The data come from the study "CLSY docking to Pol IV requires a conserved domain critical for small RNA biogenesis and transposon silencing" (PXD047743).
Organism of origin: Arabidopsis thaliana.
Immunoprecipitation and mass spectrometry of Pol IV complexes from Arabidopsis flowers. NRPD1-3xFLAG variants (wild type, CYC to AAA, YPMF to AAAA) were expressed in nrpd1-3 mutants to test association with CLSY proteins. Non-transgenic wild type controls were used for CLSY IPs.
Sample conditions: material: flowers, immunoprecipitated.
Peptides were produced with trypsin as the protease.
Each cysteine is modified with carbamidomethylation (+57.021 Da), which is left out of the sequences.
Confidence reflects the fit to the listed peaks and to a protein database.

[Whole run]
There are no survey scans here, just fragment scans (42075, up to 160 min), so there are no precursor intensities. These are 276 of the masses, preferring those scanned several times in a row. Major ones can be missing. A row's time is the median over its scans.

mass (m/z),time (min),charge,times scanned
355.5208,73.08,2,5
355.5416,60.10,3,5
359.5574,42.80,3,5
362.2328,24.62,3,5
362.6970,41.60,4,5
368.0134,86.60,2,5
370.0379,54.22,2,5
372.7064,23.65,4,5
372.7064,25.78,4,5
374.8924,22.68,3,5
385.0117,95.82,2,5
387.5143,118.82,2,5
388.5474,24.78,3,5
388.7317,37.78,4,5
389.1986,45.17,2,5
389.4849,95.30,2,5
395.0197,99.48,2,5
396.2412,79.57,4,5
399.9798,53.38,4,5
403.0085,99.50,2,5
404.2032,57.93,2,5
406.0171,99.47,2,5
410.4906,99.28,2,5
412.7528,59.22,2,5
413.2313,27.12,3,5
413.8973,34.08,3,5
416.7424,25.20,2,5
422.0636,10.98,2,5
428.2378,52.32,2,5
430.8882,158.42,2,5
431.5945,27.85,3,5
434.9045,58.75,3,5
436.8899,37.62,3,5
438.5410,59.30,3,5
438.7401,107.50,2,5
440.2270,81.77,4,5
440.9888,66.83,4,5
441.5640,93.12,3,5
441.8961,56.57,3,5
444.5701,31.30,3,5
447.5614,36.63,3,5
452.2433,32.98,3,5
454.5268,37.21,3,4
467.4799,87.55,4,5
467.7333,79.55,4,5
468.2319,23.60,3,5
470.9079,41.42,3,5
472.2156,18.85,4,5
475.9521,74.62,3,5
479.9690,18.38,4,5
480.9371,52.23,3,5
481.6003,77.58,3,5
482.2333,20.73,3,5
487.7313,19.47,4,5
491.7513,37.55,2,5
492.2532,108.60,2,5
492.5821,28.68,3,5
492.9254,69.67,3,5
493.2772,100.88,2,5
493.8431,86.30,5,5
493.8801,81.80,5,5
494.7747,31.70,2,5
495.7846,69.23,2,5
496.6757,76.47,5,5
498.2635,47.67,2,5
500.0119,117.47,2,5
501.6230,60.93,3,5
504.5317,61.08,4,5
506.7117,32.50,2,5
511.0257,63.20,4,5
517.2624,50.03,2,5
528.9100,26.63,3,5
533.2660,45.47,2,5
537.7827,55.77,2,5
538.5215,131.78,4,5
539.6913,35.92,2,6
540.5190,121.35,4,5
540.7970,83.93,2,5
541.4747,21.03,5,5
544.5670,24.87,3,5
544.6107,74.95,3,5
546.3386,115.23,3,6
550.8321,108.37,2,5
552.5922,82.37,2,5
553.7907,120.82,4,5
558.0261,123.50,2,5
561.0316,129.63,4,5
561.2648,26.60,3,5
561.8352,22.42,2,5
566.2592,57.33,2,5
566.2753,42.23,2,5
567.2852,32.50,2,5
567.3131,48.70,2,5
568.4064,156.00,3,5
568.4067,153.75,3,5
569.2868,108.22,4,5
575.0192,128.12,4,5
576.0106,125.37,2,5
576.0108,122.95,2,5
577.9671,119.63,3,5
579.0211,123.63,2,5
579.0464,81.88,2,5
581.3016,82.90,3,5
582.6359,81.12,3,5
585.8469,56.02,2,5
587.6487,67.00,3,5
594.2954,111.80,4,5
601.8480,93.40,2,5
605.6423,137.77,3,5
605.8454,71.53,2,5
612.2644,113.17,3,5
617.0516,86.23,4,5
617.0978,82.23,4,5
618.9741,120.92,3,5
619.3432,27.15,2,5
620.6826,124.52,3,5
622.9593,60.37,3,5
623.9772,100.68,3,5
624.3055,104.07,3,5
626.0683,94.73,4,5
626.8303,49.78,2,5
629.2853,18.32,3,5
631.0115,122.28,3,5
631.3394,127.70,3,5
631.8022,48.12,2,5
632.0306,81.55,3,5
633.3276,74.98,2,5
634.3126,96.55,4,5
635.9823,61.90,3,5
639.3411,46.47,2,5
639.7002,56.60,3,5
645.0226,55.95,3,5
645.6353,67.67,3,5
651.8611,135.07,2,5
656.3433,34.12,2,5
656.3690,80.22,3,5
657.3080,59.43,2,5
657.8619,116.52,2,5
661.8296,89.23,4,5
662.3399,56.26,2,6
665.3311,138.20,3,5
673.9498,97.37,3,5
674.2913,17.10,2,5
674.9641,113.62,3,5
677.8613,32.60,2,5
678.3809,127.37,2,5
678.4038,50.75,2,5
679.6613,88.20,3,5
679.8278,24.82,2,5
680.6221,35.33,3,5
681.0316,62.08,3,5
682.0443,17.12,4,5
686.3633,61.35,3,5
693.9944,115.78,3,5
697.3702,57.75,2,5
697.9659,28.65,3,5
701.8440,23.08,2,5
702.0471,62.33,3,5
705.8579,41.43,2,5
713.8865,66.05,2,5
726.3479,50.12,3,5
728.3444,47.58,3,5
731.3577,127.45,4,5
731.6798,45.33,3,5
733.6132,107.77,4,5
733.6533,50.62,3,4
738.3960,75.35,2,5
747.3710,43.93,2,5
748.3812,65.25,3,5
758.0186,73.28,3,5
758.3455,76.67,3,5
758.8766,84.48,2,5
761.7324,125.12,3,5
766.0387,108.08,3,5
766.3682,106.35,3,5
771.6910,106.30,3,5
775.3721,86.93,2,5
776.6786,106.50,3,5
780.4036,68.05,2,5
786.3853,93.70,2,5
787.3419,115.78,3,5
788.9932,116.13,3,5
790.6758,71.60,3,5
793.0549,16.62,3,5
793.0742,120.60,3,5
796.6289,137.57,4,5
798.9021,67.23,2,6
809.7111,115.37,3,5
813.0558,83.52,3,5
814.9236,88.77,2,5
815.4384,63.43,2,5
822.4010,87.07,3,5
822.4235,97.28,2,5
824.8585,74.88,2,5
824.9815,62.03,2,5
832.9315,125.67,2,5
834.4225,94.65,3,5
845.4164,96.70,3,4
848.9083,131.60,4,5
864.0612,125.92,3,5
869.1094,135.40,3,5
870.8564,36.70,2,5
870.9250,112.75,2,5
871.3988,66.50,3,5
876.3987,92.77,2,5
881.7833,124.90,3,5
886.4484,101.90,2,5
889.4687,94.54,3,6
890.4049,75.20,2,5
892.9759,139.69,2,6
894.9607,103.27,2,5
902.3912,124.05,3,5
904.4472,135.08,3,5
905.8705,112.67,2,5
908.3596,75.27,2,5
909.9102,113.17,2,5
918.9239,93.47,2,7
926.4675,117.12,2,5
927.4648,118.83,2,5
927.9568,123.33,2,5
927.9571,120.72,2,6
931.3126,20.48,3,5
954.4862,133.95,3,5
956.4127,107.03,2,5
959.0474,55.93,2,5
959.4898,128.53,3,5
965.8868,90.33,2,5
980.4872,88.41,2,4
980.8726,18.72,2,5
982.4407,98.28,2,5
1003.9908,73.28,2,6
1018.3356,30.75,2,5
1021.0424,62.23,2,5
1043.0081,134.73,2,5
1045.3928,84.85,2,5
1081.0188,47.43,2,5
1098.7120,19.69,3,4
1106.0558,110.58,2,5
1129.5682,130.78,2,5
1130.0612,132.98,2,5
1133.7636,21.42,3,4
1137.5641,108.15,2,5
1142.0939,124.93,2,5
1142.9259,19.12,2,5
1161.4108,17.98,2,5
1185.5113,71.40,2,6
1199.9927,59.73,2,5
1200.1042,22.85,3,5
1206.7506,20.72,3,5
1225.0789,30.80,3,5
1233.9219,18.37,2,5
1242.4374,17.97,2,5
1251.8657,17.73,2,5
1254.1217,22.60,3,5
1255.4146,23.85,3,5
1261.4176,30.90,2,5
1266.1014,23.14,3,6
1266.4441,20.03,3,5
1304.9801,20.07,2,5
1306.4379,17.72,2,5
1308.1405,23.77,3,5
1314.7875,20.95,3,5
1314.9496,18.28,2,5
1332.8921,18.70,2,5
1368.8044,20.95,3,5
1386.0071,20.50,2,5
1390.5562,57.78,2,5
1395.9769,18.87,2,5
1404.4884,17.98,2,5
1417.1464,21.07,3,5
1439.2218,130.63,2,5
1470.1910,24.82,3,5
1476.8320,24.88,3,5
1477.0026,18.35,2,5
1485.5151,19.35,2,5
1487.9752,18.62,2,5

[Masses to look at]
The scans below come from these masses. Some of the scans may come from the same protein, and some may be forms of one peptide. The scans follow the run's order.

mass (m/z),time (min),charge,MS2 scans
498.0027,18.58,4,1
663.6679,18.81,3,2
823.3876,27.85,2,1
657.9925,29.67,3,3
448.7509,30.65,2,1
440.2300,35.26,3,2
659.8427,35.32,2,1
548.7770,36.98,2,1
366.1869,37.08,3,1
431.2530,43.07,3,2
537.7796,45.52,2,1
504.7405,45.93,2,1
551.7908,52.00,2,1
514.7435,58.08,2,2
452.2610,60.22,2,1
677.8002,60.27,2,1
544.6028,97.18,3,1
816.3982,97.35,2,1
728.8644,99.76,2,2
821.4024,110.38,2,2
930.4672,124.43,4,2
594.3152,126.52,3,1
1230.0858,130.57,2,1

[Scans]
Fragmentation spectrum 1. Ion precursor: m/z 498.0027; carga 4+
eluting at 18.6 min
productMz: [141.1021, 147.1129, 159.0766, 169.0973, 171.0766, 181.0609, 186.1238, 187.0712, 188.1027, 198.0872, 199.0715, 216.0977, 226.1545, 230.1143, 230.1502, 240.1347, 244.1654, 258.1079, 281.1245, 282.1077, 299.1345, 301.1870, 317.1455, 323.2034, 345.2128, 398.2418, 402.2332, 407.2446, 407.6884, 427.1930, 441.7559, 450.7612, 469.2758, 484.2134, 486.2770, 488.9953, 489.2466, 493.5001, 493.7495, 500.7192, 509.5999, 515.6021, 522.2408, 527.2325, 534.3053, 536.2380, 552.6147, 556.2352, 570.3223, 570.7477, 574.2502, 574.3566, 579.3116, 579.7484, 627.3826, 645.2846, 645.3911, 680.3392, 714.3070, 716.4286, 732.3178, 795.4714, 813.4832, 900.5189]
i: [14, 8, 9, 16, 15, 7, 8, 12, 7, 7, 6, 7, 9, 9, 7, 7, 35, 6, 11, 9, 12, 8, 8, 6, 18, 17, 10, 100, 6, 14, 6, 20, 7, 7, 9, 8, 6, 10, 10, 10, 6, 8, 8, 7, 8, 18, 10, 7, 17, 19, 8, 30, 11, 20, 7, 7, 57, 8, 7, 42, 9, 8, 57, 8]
Suggested sequence: QSTQGKSDGEASPAATKTPK 0.99
Peaks accounted for: int PA-CO at 141.10; y1 at 147.11; int AS at 159.08; int PA at 169.10; int GK at 186.12; int GE at 187.07; a2 at 188.10; b2-H2O at 198.09; b2-NH3 at 199.07; b2 at 216.10; y2-H2O at 226.15; int TQ at 230.11; int TK at 230.15; int PAA at 240.13; y2 at 244.17; int GEA at 258.11; b3-H2O at 299.13; int ATK at 301.19; b3 at 317.15; y6++ at 323.20; y3 at 345.21; y8-H2O++ at 398.24; int ATKT at 402.23; y8++ at 407.24; b8-H2O++ at 407.69; b4-H2O at 427.19; y9-H2O++ at 441.76; y9++ at 450.76; int PAATK at 469.28; b5-H2O at 484.21; y10++ at 486.28; parent-H2O++++ at 493.50; parent-NH3++++ at 493.75; b10-H2O++ at 500.72; y16+++ at 515.60; b11-H2O++ at 536.24; int PAATKT at 570.32; y5 at 574.36; y12++ at 579.31; y6-H2O at 627.38; y6 at 645.39; y14++ at 680.34; y7 at 716.43; y8-H2O at 795.47; y8 at 813.48; y9 at 900.52

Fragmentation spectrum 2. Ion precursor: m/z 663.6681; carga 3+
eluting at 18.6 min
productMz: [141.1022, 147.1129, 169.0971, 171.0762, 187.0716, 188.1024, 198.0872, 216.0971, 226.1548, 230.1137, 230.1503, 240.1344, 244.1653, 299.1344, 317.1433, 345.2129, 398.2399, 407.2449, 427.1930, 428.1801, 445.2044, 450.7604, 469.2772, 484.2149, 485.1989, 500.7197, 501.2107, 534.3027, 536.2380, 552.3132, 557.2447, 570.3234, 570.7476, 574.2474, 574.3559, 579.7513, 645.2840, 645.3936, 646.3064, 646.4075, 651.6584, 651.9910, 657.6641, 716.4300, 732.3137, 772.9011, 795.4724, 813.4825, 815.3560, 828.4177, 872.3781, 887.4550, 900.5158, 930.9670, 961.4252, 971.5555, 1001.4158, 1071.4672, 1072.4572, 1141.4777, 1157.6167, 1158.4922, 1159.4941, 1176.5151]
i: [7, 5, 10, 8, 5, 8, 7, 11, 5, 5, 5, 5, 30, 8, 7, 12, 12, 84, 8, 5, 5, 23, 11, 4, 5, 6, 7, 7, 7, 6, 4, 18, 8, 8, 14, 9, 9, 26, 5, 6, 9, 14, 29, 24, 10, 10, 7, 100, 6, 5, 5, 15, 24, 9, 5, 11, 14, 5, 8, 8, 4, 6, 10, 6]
Same neutral mass as scan 1, in a different charge state and at about the same time. The peaks in common include scan 1's y3, y5, y6, y7, y8, y8++, y9 and y9++.
Suggested sequence: QSTQGKSDGEASPAATKTPK 0.99
Peaks accounted for: int PA-CO at 141.10; y1 at 147.11; int PA at 169.10; int GE at 187.07; a2 at 188.10; b2-H2O at 198.09; b2 at 216.10; y2-H2O at 226.15; int TQ at 230.11; int TK at 230.15; int PAA at 240.13; y2 at 244.17; b3-H2O at 299.13; b3 at 317.14; y3 at 345.21; y8-H2O++ at 398.24; y8++ at 407.24; b4-H2O at 427.19; b4-NH3 at 428.18; b4 at 445.20; y9++ at 450.76; int PAATK at 469.28; b5-H2O at 484.21; b5-NH3 at 485.20; b10-H2O++ at 500.72; b10-NH3++ at 501.21; b11-H2O++ at 536.24; int PAATKT at 570.32; y5 at 574.36; b12-H2O++ at 579.75; y6 at 645.39; parent-H2O+++ at 657.66; y7 at 716.43; y16++ at 772.90; y8-H2O at 795.47; y8 at 813.48; b8-NH3 at 815.36; y17-NH3++ at 828.42; b9-NH3 at 872.38; y18++ at 887.46; y9 at 900.52; y19++ at 930.97; y10 at 971.56; b10-NH3 at 1001.42; b11-H2O at 1071.47; b11-NH3 at 1072.46; y12 at 1157.62; b12-H2O at 1158.49; b12-NH3 at 1159.49; b12 at 1176.52

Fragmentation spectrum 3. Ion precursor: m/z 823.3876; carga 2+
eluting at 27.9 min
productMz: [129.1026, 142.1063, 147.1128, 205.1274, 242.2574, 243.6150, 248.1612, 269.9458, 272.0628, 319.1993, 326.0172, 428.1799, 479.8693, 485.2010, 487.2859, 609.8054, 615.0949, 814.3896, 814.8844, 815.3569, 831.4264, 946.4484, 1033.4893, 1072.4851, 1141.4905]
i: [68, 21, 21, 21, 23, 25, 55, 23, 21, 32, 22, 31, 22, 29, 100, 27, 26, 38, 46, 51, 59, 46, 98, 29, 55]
Suggested sequence: (pyro)-QSTQGKSDGEASPAATK 0.99
Peaks accounted for: y1-H2O at 129.10; y1 at 147.11; y2 at 248.16; y3 at 319.20; b4 at 428.18; b5 at 485.20; y5 at 487.29; y13++ at 609.81; parent-H2O++ at 814.39; parent-NH3++ at 814.88; b8 at 815.36; y9 at 831.43; y10 at 946.45; y11 at 1033.49; b12-H2O at 1141.49

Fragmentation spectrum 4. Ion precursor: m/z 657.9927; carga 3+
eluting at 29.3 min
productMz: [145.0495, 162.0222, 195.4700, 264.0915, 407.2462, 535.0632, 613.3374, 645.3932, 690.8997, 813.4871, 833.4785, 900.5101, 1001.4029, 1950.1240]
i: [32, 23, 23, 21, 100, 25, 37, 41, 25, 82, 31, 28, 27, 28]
Against scan 1, this peptide measures about 17.03 Da lighter. The peaks in common include that scan's y6, y8, y8++ and y9.
Suggested sequence: (pyro)-QSTQGKSDGEASPAATKTPK 0.60 or something else 0.40
Peaks accounted for: y8++ at 407.25; y6 at 645.39; y8 at 813.49; y9 at 900.51; b10 at 1001.40

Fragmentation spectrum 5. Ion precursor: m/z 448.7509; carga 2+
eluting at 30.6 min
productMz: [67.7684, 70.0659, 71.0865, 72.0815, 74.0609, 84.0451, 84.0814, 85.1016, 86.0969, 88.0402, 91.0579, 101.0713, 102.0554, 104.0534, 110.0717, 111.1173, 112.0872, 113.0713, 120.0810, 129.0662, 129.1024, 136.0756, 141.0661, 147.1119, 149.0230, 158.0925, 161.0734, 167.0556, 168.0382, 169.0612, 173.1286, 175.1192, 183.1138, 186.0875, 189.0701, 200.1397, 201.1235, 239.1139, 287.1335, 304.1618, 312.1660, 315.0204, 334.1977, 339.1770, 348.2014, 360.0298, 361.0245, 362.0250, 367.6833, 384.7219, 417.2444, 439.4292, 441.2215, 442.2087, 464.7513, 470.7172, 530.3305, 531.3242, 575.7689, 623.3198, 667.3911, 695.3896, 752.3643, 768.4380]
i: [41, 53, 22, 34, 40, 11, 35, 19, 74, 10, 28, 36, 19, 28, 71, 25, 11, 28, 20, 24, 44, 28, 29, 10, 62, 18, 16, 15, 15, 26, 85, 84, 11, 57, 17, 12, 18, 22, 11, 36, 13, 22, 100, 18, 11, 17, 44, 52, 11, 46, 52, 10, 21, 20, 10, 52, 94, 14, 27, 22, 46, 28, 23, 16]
Suggested sequence: GATHLLER 0.99
Peaks accounted for: imm. T at 74.06; imm. E-H2O at 84.05; imm. L/I at 86.10; a2 at 101.07; imm. E at 102.06; imm. H at 110.07; imm. R-NH3 at 112.09; b2 at 129.07; y1-NH3 at 158.09; y1 at 175.12; y2-NH3 at 287.13; y2 at 304.16; y5++ at 334.20; y6++ at 384.72; y3 at 417.24; y4 at 530.33; y5 at 667.39; y6 at 768.44

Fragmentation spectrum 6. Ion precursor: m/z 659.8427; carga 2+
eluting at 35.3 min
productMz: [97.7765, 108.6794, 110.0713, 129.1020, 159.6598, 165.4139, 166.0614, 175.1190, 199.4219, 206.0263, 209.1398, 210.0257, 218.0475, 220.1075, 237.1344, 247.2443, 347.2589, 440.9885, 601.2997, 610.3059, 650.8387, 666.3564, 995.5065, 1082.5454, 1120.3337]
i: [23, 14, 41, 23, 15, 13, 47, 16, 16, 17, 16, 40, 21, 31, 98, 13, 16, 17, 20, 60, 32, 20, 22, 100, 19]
Suggested sequence: VHSTIDKYAER 0.99
Peaks accounted for: imm. H at 110.07; y1 at 175.12; a2 at 209.14; b2 at 237.13; y10-H2O++ at 601.30; y10++ at 610.31; parent-H2O++ at 650.84; y5 at 666.36; y8 at 995.51; y9 at 1082.55

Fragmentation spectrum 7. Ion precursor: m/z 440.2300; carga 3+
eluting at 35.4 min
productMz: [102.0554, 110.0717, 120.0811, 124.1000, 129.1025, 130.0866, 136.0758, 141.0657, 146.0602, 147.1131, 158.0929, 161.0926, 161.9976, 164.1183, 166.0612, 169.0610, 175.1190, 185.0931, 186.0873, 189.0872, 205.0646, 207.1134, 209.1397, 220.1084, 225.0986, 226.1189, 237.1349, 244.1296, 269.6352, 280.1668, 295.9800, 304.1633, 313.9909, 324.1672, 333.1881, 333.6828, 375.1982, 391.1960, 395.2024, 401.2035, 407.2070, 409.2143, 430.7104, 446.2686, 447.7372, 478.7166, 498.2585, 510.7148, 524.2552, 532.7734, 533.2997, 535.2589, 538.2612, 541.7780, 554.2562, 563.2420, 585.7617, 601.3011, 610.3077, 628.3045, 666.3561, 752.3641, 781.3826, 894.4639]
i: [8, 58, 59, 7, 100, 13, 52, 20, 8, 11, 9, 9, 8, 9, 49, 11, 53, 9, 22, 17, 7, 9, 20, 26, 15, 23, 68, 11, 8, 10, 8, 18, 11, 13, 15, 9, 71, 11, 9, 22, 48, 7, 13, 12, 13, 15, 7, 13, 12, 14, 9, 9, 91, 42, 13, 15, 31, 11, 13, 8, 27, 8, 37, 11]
Same neutral mass as scan 6, at another charge and at about the same time. The peaks in common include scan 6's b2, y1, y5 and y10++.
Suggested sequence: VHSTIDKYAER 0.99
Peaks accounted for: imm. E at 102.06; imm. H at 110.07; imm. Y at 136.08; y1-NH3 at 158.09; int ST-CO at 161.09; y1 at 175.12; int ST at 189.09; a2 at 209.14; int HS at 225.10; b2 at 237.13; int DK at 244.13; y4++ at 269.64; y2 at 304.16; b3 at 324.17; y5++ at 333.68; y3 at 375.20; y6++ at 391.20; b4-H2O at 407.21; y7++ at 447.74; y8++ at 498.26; y9-H2O++ at 532.77; y4 at 538.26; y9++ at 541.78; y10-H2O++ at 601.30; y10++ at 610.31; y5 at 666.36; y6 at 781.38; y7 at 894.46

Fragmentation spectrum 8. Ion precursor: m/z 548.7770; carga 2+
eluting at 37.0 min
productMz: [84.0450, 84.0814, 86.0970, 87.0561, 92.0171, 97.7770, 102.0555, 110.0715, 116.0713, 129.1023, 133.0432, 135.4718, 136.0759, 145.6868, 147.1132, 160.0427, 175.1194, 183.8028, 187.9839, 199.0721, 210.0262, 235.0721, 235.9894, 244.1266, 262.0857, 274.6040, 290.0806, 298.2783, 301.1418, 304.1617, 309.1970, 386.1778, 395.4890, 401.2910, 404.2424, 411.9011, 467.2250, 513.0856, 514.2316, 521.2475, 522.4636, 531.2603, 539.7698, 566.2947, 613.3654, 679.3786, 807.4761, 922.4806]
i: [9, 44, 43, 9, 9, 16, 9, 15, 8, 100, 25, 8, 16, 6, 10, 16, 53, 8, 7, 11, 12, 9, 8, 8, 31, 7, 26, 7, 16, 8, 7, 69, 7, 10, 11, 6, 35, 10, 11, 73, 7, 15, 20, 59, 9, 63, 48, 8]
Suggested sequence: CEKLVYER 0.99
Peaks accounted for: imm. E-H2O at 84.05; imm. K-NH3 at 84.08; imm. L/I at 86.10; imm. E at 102.06; a1 at 133.04; imm. Y at 136.08; y1 at 175.12; a2 at 262.09; b2 at 290.08; y2 at 304.16; y6++ at 404.24; y3 at 467.23; b4-NH3 at 514.23; b4 at 531.26; parent-H2O++ at 539.77; y4 at 566.29; y5 at 679.38; y6 at 807.48

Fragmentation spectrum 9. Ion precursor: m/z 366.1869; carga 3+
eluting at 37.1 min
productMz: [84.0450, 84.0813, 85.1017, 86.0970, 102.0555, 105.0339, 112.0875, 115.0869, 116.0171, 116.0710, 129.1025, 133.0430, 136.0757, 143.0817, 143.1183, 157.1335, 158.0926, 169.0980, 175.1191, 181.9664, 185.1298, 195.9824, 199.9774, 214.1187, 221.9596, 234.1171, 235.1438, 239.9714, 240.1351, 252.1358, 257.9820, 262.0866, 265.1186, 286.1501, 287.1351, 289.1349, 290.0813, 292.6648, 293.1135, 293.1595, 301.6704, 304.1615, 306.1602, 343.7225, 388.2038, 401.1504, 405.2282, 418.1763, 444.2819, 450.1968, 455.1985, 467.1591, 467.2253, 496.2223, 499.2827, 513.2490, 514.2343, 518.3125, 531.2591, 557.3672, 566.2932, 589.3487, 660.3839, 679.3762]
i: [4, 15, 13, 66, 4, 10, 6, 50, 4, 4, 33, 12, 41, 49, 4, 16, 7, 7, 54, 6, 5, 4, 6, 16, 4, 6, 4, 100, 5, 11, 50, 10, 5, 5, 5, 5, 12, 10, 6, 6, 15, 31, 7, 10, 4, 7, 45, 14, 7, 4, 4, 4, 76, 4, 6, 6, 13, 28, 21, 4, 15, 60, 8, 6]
The same neutral mass as scan 8, in a different charge state and at about the same time. Shared peaks include that scan's b2, b4, y1, y2, y3, y4 and y5.
Suggested sequence: CEKLVYER 0.99
Peaks accounted for: imm. E-H2O at 84.05; imm. K-NH3 at 84.08; imm. L/I at 86.10; imm. E at 102.06; imm. R-NH3 at 112.09; a1 at 133.04; imm. Y at 136.08; y1-NH3 at 158.09; y1 at 175.12; y3++ at 234.12; a2 at 262.09; y2-H2O at 286.15; y2-NH3 at 287.14; b2 at 290.08; y2 at 304.16; b3-NH3 at 401.15; b3 at 418.18; y3-NH3 at 450.20; y3 at 467.23; b4-H2O at 513.25; b4-NH3 at 514.23; b4 at 531.26; y4 at 566.29; y5 at 679.38

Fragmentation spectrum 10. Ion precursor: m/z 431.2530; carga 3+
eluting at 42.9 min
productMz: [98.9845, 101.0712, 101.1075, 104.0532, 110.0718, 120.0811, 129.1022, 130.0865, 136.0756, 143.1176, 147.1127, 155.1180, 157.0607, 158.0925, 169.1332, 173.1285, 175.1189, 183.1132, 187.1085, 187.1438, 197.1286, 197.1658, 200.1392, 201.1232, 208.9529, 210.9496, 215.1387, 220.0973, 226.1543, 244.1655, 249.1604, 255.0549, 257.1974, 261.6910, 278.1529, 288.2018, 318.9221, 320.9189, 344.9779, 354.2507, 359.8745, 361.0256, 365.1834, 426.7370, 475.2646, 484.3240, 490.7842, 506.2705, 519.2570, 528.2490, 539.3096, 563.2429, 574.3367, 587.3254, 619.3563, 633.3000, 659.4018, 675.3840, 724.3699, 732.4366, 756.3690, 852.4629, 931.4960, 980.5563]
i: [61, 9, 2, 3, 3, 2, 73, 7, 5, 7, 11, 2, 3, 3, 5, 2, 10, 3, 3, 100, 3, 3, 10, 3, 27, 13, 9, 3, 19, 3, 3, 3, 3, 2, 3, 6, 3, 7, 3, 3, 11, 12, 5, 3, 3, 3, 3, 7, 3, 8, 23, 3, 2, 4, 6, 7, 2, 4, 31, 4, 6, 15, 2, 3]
Suggested sequence: TLPKKPVYSMK 0.99
Peaks accounted for: imm. K at 101.11; imm. M at 104.05; y1-H2O at 129.10; y1-NH3 at 130.09; imm. Y at 136.08; y1 at 147.11; a2 at 187.14; b2-H2O at 197.13; b2 at 215.14; y2 at 278.15; int PKK at 354.25; y9+++ at 359.87; y3 at 365.18; y7++ at 426.74; y8++ at 490.78; y4 at 528.25; y9++ at 539.31; y6 at 724.37; y7 at 852.46; y8 at 980.56

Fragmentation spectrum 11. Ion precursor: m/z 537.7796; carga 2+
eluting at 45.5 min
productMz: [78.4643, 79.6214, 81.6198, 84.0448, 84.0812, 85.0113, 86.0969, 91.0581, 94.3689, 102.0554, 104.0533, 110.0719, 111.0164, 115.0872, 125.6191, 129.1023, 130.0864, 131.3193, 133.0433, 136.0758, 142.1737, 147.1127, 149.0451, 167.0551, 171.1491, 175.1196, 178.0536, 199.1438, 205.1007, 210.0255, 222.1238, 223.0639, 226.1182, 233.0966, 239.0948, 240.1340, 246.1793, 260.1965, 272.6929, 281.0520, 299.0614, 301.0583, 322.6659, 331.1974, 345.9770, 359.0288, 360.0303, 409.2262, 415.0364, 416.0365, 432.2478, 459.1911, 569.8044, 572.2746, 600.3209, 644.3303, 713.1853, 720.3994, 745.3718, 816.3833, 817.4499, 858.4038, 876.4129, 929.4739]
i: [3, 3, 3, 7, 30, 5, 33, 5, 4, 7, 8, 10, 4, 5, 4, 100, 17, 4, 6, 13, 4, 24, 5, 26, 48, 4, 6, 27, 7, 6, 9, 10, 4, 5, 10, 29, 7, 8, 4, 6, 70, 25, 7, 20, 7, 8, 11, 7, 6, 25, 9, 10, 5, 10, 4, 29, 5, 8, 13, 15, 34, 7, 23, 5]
Suggested sequence: VVMTPDTPSK 0.99
Peaks accounted for: imm. K-NH3 at 84.08; imm. M at 104.05; y1-H2O at 129.10; y1-NH3 at 130.09; y1 at 147.11; a2 at 171.15; b2 at 199.14; y6++ at 322.67; y3 at 331.20; y4 at 432.25; y6 at 644.33; y7 at 745.37; y8-H2O at 858.40; y8 at 876.41

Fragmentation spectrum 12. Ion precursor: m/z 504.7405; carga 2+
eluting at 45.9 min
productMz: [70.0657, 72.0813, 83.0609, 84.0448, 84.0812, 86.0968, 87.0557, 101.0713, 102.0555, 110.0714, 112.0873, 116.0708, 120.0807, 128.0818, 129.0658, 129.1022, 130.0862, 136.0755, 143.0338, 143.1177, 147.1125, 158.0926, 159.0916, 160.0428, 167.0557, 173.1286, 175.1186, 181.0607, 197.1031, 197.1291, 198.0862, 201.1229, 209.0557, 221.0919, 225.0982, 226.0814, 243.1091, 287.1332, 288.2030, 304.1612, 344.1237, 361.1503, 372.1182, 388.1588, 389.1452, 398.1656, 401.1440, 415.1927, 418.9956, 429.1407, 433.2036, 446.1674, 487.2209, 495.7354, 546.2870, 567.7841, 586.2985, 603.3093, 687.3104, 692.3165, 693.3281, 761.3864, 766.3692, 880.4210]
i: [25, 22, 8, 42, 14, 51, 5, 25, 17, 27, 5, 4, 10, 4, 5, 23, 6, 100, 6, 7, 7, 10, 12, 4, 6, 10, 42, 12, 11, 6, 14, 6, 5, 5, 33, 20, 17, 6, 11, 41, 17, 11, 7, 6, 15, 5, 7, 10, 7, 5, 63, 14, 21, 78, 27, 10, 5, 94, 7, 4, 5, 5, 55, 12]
Suggested sequence: QNYGIEER 0.99
Peaks accounted for: imm. E-H2O at 84.04; imm. L/I at 86.10; imm. N at 87.06; a1 at 101.07; imm. E at 102.06; imm. R-NH3 at 112.09; imm. Y at 136.08; y1-NH3 at 158.09; y1 at 175.12; int YG at 221.09; b2-H2O at 225.10; b2-NH3 at 226.08; b2 at 243.11; y2-NH3 at 287.13; y2 at 304.16; b3-H2O at 388.16; b3-NH3 at 389.15; y3-H2O at 415.19; y3 at 433.20; b4-NH3 at 446.17; parent-H2O++ at 495.74; y4 at 546.29; y5 at 603.31; b6-H2O at 687.31; y6 at 766.37; y7 at 880.42

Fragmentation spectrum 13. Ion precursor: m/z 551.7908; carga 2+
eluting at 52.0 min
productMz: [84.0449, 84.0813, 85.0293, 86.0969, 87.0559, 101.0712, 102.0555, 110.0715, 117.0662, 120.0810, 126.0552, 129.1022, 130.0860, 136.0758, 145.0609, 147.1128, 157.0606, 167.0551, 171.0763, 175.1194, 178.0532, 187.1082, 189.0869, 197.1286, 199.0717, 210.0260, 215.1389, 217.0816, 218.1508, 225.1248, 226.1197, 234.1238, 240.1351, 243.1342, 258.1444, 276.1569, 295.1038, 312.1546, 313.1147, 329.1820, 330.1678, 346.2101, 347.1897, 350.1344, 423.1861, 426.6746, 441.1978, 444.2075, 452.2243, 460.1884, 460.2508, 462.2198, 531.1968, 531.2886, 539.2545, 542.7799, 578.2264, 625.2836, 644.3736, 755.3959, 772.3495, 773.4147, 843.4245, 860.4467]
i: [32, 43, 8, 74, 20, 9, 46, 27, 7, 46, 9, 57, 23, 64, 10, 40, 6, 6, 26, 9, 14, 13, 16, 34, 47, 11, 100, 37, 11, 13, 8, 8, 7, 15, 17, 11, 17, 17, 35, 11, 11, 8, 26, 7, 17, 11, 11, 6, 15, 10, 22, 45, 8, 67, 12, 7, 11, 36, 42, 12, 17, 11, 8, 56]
Suggested sequence: ELSEIANQAK 0.99
Peaks accounted for: imm. E-H2O at 84.04; imm. K-NH3 at 84.08; imm. L/I at 86.10; imm. N at 87.06; imm. Q at 101.07; a1 at 102.06; y1-H2O at 129.10; y1-NH3 at 130.09; y1 at 147.11; a2 at 215.14; y2 at 218.15; b2-H2O at 225.12; b2 at 243.13; b3-H2O at 312.15; y3-NH3 at 329.18; b3 at 330.17; y3 at 346.21; b4-H2O at 441.20; y4 at 460.25; y5 at 531.29; parent-H2O++ at 542.78; y6 at 644.37; y7 at 773.41; y8-NH3 at 843.42; y8 at 860.45
Apparently also in the isolation window: ESNFYDAEK (2+, m/z 551.74): b2 at 217.08; y2 at 276.16; y3 at 347.19; y4 at 462.22; y5 at 625.28; y6 at 772.35

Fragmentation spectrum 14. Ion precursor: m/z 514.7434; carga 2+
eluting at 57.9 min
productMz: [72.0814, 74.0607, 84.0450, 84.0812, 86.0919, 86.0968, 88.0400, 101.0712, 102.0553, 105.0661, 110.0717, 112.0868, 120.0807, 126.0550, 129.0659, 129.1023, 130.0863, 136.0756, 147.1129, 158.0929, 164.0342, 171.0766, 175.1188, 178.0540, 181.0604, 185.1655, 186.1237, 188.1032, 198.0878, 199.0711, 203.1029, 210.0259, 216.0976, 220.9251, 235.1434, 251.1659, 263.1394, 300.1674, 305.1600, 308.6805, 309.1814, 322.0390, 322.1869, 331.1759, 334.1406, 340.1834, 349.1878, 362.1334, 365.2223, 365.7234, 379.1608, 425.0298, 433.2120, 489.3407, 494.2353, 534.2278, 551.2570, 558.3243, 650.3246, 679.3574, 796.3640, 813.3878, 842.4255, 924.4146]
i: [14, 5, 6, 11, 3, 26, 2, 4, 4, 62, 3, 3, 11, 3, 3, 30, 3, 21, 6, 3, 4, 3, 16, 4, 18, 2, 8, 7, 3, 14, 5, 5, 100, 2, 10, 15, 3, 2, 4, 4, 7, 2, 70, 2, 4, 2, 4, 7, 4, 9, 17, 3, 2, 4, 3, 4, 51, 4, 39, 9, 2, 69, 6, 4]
Suggested sequence: SQYVGGDFR 0.99
Peaks accounted for: imm. V at 72.08; imm. Q-NH3 at 84.05; imm. D at 88.04; imm. Q at 101.07; imm. R-NH3 at 112.09; imm. F at 120.08; imm. Y at 136.08; y1-NH3 at 158.09; y1 at 175.12; a2 at 188.10; b2-H2O at 198.09; b2-NH3 at 199.07; b2 at 216.10; int YV-CO at 235.14; int YV at 263.14; y2-NH3 at 305.16; y2 at 322.19; b3-NH3 at 362.13; b3 at 379.16; y4 at 494.24; y5-NH3 at 534.23; y5 at 551.26; y6 at 650.32; y7-NH3 at 796.36; y7 at 813.39; y8-NH3 at 924.41

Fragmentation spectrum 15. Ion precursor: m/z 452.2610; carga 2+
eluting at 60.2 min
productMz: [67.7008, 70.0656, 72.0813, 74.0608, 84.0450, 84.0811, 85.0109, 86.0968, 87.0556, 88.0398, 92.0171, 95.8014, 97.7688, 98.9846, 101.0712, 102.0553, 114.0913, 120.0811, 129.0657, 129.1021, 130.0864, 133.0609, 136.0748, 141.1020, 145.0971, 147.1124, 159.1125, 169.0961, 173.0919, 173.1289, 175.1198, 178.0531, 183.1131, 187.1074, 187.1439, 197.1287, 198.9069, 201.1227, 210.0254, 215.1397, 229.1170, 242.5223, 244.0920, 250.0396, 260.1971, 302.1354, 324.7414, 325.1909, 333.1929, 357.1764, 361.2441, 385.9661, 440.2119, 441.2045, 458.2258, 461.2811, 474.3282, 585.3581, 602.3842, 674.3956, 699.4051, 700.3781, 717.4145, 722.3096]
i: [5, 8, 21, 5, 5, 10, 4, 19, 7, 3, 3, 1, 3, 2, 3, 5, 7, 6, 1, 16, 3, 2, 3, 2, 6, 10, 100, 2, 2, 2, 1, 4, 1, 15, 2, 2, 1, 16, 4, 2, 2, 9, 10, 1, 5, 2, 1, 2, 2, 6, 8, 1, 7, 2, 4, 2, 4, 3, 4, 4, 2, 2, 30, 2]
Suggested sequence: SVDQLTLK 0.99
Peaks accounted for: imm. V at 72.08; imm. T at 74.06; imm. Q-NH3 at 84.05; imm. K-NH3 at 84.08; imm. L/I at 86.10; imm. D at 88.04; imm. Q at 101.07; y1-H2O at 129.10; y1-NH3 at 130.09; y1 at 147.11; a2 at 159.11; b2-H2O at 169.10; b2 at 187.11; int LT-CO at 187.14; int LT-H2O at 197.13; int LT at 215.14; int DQ at 244.09; y2 at 260.20; b3 at 302.14; int DQL at 357.18; y3 at 361.24; int DQLT at 458.23; y4 at 474.33; y5-NH3 at 585.36; y5 at 602.38; y6-H2O at 699.41; y6 at 717.41

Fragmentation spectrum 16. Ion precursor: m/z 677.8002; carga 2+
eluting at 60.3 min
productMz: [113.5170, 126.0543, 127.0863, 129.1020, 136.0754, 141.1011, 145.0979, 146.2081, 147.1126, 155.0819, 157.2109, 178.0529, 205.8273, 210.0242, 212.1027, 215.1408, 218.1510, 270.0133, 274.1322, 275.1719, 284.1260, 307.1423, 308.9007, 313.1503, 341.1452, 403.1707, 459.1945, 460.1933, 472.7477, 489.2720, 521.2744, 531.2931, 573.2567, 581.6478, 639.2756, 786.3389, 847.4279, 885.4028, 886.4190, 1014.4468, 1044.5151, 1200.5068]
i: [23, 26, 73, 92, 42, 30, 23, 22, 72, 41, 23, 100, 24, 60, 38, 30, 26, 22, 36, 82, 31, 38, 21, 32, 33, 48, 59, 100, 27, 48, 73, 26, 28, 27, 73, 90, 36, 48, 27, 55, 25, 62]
Suggested sequence: GPGEEVFSGSTCK 0.99
Peaks accounted for: a2 at 127.09; y1-H2O at 129.10; y1 at 147.11; b2 at 155.08; b3 at 212.10; int PGE at 284.13; y2 at 307.14; a4 at 313.15; b4 at 341.15; y6 at 639.28; y7 at 786.34; y8 at 885.40; y9 at 1014.45; y11 at 1200.51

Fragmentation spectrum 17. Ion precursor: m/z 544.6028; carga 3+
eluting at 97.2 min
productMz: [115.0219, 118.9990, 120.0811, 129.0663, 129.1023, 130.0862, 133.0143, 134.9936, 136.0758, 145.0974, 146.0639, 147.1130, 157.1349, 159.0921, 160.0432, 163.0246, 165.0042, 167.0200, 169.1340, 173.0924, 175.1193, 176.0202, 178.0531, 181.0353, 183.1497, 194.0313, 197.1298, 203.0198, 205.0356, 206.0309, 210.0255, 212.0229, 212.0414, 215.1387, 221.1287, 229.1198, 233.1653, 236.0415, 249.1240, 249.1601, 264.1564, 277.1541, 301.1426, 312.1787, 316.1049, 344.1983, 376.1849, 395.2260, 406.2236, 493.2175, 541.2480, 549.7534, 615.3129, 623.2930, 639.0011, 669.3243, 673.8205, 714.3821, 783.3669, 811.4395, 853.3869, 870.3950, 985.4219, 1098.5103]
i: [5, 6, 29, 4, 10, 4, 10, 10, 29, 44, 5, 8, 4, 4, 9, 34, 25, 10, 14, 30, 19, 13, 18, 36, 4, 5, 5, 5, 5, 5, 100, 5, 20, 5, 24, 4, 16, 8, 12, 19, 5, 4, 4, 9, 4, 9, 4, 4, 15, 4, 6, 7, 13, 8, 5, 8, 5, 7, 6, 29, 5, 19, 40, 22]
Suggested sequence: TALTFIDSNGNWHR 0.99
Peaks accounted for: imm. F at 120.08; a2 at 145.10; imm. W at 159.09; b2 at 173.09; y1 at 175.12; y2 at 312.18; int FID at 376.18; y8++ at 493.22; y9-NH3++ at 541.25; y9++ at 549.75; y10++ at 623.29; y5 at 669.32; y11++ at 673.82; y6 at 783.37; y7 at 870.40; y8 at 985.42; y9 at 1098.51

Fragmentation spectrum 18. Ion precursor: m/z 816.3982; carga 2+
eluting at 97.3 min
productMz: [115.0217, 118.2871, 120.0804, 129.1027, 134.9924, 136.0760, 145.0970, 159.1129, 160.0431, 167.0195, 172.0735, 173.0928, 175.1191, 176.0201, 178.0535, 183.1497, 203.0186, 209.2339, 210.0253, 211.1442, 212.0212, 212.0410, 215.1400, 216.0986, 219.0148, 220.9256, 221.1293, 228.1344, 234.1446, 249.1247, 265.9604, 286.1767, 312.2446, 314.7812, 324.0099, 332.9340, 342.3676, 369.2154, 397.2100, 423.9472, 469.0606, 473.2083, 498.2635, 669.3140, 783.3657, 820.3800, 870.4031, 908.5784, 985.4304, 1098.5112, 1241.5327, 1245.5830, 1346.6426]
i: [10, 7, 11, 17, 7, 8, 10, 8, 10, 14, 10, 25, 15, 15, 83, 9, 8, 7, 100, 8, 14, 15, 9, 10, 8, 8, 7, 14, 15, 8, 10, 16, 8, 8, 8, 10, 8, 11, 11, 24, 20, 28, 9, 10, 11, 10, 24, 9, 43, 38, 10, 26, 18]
Same neutral mass as scan 17, at another charge and at about the same time. Shared peaks include scan 17's b2, y1, y5, y6, y7, y8 and y9.
Suggested sequence: TALTFIDSNGNWHR 0.99
Peaks accounted for: imm. F at 120.08; a2 at 145.10; b2 at 173.09; y1 at 175.12; b3 at 286.18; b4-H2O at 369.22; y3 at 498.26; y5 at 669.31; y6 at 783.37; y7 at 870.40; y8 at 985.43; y9 at 1098.51; y10 at 1245.58; y11 at 1346.64

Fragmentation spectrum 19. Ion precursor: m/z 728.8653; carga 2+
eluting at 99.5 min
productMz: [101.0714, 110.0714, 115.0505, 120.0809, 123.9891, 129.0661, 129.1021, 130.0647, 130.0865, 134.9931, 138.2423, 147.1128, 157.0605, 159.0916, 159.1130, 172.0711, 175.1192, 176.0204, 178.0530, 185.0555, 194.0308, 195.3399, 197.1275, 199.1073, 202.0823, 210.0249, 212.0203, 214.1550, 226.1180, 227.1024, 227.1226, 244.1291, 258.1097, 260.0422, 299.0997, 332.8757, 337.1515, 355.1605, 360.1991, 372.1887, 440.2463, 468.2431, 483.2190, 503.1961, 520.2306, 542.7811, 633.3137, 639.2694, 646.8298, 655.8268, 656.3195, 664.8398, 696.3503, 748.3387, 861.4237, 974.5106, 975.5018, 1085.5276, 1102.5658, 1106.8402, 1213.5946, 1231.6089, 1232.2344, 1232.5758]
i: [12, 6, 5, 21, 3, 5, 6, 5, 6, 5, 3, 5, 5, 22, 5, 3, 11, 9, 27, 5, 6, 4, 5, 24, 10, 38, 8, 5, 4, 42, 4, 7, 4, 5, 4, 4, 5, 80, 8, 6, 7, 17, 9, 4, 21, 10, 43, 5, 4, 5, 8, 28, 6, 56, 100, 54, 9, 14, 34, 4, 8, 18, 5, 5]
Suggested sequence: GAPEQILDLCNAR 0.99
Peaks accounted for: a2 at 101.07; b2 at 129.07; y1 at 175.12; int PE-CO at 199.11; b3 at 226.12; int PE at 227.10; int EQ at 258.11; b4-H2O at 337.15; b4 at 355.16; y3 at 360.20; int PEQI at 468.24; b5 at 483.22; y4 at 520.23; y9-H2O++ at 542.78; y5 at 633.31; y11-H2O++ at 655.83; y11-NH3++ at 656.32; y11++ at 664.84; y6 at 748.34; y7 at 861.42; y8 at 974.51; y9-NH3 at 1085.53; y9 at 1102.57; y10-H2O at 1213.59; y10 at 1231.61

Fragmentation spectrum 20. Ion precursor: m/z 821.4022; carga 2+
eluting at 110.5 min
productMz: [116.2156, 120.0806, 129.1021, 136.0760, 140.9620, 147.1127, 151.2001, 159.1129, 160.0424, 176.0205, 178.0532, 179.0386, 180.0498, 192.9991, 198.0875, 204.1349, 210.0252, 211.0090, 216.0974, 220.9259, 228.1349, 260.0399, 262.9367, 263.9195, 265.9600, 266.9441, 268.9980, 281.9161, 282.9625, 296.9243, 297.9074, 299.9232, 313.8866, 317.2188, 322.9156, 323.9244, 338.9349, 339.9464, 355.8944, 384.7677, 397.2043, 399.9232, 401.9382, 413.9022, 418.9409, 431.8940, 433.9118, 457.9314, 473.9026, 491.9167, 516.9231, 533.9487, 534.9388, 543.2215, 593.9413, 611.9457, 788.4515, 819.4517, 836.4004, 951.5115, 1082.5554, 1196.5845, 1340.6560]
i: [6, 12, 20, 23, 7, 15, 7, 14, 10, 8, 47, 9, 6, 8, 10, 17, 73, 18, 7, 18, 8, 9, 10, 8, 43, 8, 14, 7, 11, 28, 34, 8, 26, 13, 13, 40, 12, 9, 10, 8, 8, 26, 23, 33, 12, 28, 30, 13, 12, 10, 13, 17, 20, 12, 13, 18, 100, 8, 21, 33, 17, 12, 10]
Suggested sequence: LGMGSNMYPSSSLLGK 0.99
Peaks accounted for: y1-H2O at 129.10; imm. Y at 136.08; y1 at 147.11; y2 at 204.13; y3 at 317.22; b6-NH3 at 543.22; y8 at 788.45; y9 at 951.51; y10 at 1082.56; y11 at 1196.58; y13 at 1340.66

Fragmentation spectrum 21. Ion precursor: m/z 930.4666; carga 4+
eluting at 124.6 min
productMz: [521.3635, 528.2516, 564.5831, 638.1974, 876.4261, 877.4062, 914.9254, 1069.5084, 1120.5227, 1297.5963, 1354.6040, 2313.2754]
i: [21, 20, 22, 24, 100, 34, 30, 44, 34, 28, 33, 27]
Suggested sequence: LLEGDPLKVDQSALTGESLPATKGPGEEVFSGSTCK picked at isotope +1 0.45 or LLEGDPLKVDQ(deam)SALTGESLPATKGPGEEVFSGSTCK 0.15 or something else 0.40
The extra dalton could be deamidation or an isotope peak.
Fragments explained for the leading candidate: y17++ at 876.43; y21++ at 1069.51; y12 at 1297.60; y13 at 1354.60

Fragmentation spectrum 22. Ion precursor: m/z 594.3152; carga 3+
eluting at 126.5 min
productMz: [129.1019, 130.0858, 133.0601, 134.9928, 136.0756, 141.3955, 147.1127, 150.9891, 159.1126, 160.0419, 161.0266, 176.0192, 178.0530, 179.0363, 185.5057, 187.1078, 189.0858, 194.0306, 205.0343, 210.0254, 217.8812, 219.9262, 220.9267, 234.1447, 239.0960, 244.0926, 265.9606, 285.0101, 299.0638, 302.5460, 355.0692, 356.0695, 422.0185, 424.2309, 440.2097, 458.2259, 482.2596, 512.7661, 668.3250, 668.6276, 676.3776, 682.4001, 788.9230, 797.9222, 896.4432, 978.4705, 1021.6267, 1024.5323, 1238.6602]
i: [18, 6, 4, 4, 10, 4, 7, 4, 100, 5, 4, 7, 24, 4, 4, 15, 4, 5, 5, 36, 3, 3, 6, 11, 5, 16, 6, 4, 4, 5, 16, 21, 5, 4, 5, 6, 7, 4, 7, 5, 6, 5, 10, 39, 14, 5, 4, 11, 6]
Against scan 15, the neutral mass is about 877.42 Da heavier. The peaks in common include scan 15's b2 and y1. Shifted by that mass: that scan's y3 to 1238.66 (y11 here).
Suggested sequence: SVDQLTLKDIADFTSK 0.99
Peaks accounted for: y1-H2O at 129.10; y1-NH3 at 130.09; y1 at 147.11; a2 at 159.11; b2 at 187.11; int TS at 189.09; y2 at 234.14; int DQ at 244.09; y8-NH3++ at 440.21; int DQLT at 458.23; y4 at 482.26; y9++ at 512.77; y6 at 668.33; y12++ at 676.38; y14++ at 797.92; y8 at 896.44; y9 at 1024.53; y11 at 1238.66

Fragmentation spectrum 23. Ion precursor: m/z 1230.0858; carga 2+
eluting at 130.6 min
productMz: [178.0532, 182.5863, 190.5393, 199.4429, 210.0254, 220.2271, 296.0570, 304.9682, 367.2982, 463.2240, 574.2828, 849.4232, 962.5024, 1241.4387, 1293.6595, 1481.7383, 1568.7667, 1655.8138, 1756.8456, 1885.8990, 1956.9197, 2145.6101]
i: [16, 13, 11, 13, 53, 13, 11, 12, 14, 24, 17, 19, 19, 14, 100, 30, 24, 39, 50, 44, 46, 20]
Suggested sequence: ASSSAVAETSSSTPAYLSWLSGGSR 0.90
Peaks accounted for: y5 at 463.22; b7 at 574.28; y8 at 849.42; y9 at 962.50; y12 at 1293.66; y14 at 1481.74; y15 at 1568.77; y16 at 1655.81; y17 at 1756.85; y18 at 1885.90; y19 at 1956.92

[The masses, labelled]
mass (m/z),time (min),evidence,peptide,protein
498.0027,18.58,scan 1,QSTQGKSDGEASPAATKTPK,ndhO
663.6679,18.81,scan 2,QSTQGKSDGEASPAATKTPK,ndhO
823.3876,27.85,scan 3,(pyro)-QSTQGKSDGEASPAATK,ndhO
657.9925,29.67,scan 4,(pyro)-QSTQGKSDGEASPAATKTPK (uncertain),"ndhO, if the peptide is right"
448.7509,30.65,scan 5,GATHLLER,MPPalpha1 (or a close relative)
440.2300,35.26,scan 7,VHSTIDKYAER,AHA3
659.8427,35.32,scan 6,VHSTIDKYAER,AHA3
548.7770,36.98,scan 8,CEKLVYER,ndhO
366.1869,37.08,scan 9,CEKLVYER,ndhO
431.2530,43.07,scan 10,TLPKKPVYSMK,ndhO
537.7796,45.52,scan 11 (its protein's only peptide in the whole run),VVMTPDTPSK,DBR4 (rests on one peptide)
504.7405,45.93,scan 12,QNYGIEER,AHA3
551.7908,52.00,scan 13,ELSEIANQAK,AHA3
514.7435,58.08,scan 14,SQYVGGDFR,MPPalpha1 (or a close relative)
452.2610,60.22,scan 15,SVDQLTLK,MPPalpha1
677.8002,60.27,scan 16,GPGEEVFSGSTCK,AHA3
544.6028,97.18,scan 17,TALTFIDSNGNWHR,AHA3
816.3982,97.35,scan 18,TALTFIDSNGNWHR,AHA3
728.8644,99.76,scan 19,GAPEQILDLCNAR,AHA3
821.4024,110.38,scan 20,LGMGSNMYPSSSLLGK,AHA3
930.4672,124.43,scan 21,LLEGDPLKVDQSALTGESLPATKGPGEEVFSGSTCK picked at isotope +1 (only a guess),"AHA3, if the peptide is right"
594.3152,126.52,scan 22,SVDQLTLKDIADFTSK,MPPalpha1
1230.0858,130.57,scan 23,ASSSAVAETSSSTPAYLSWLSGGSR,MPPalpha1

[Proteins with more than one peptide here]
- Scans 1, 2, 3, 8, 9 and 10: 4 peptides of NAD(P)H-quinone oxidoreductase subunit O, chloroplastic (ndhO, Q9S829). These scans cover residues 46-76 and 150-157 of its 158 residues. Scan 4 may belong here too.
- Scans 5, 14, 15, 22 and 23: 5 peptides of Probable mitochondrial-processing peptidase subunit alpha-1, mitochondrial (MPPalpha1, Q9ZU25). These scans cover residues 26-50, 118-125, 292-300 and 460-475 of its 503 residues. 2 of the peptides could also come from a close relative.
- Scans 6, 7, 12, 13, 16, 17, 18, 19 and 20: 7 peptides of ATPase 3, plasma membrane-type (AHA3, P20431). These scans cover residues 192-204, 408-421, 425-437, 444-454, 526-541, 865-872 and 903-912 of its 949 residues. Scan 21 may belong here too.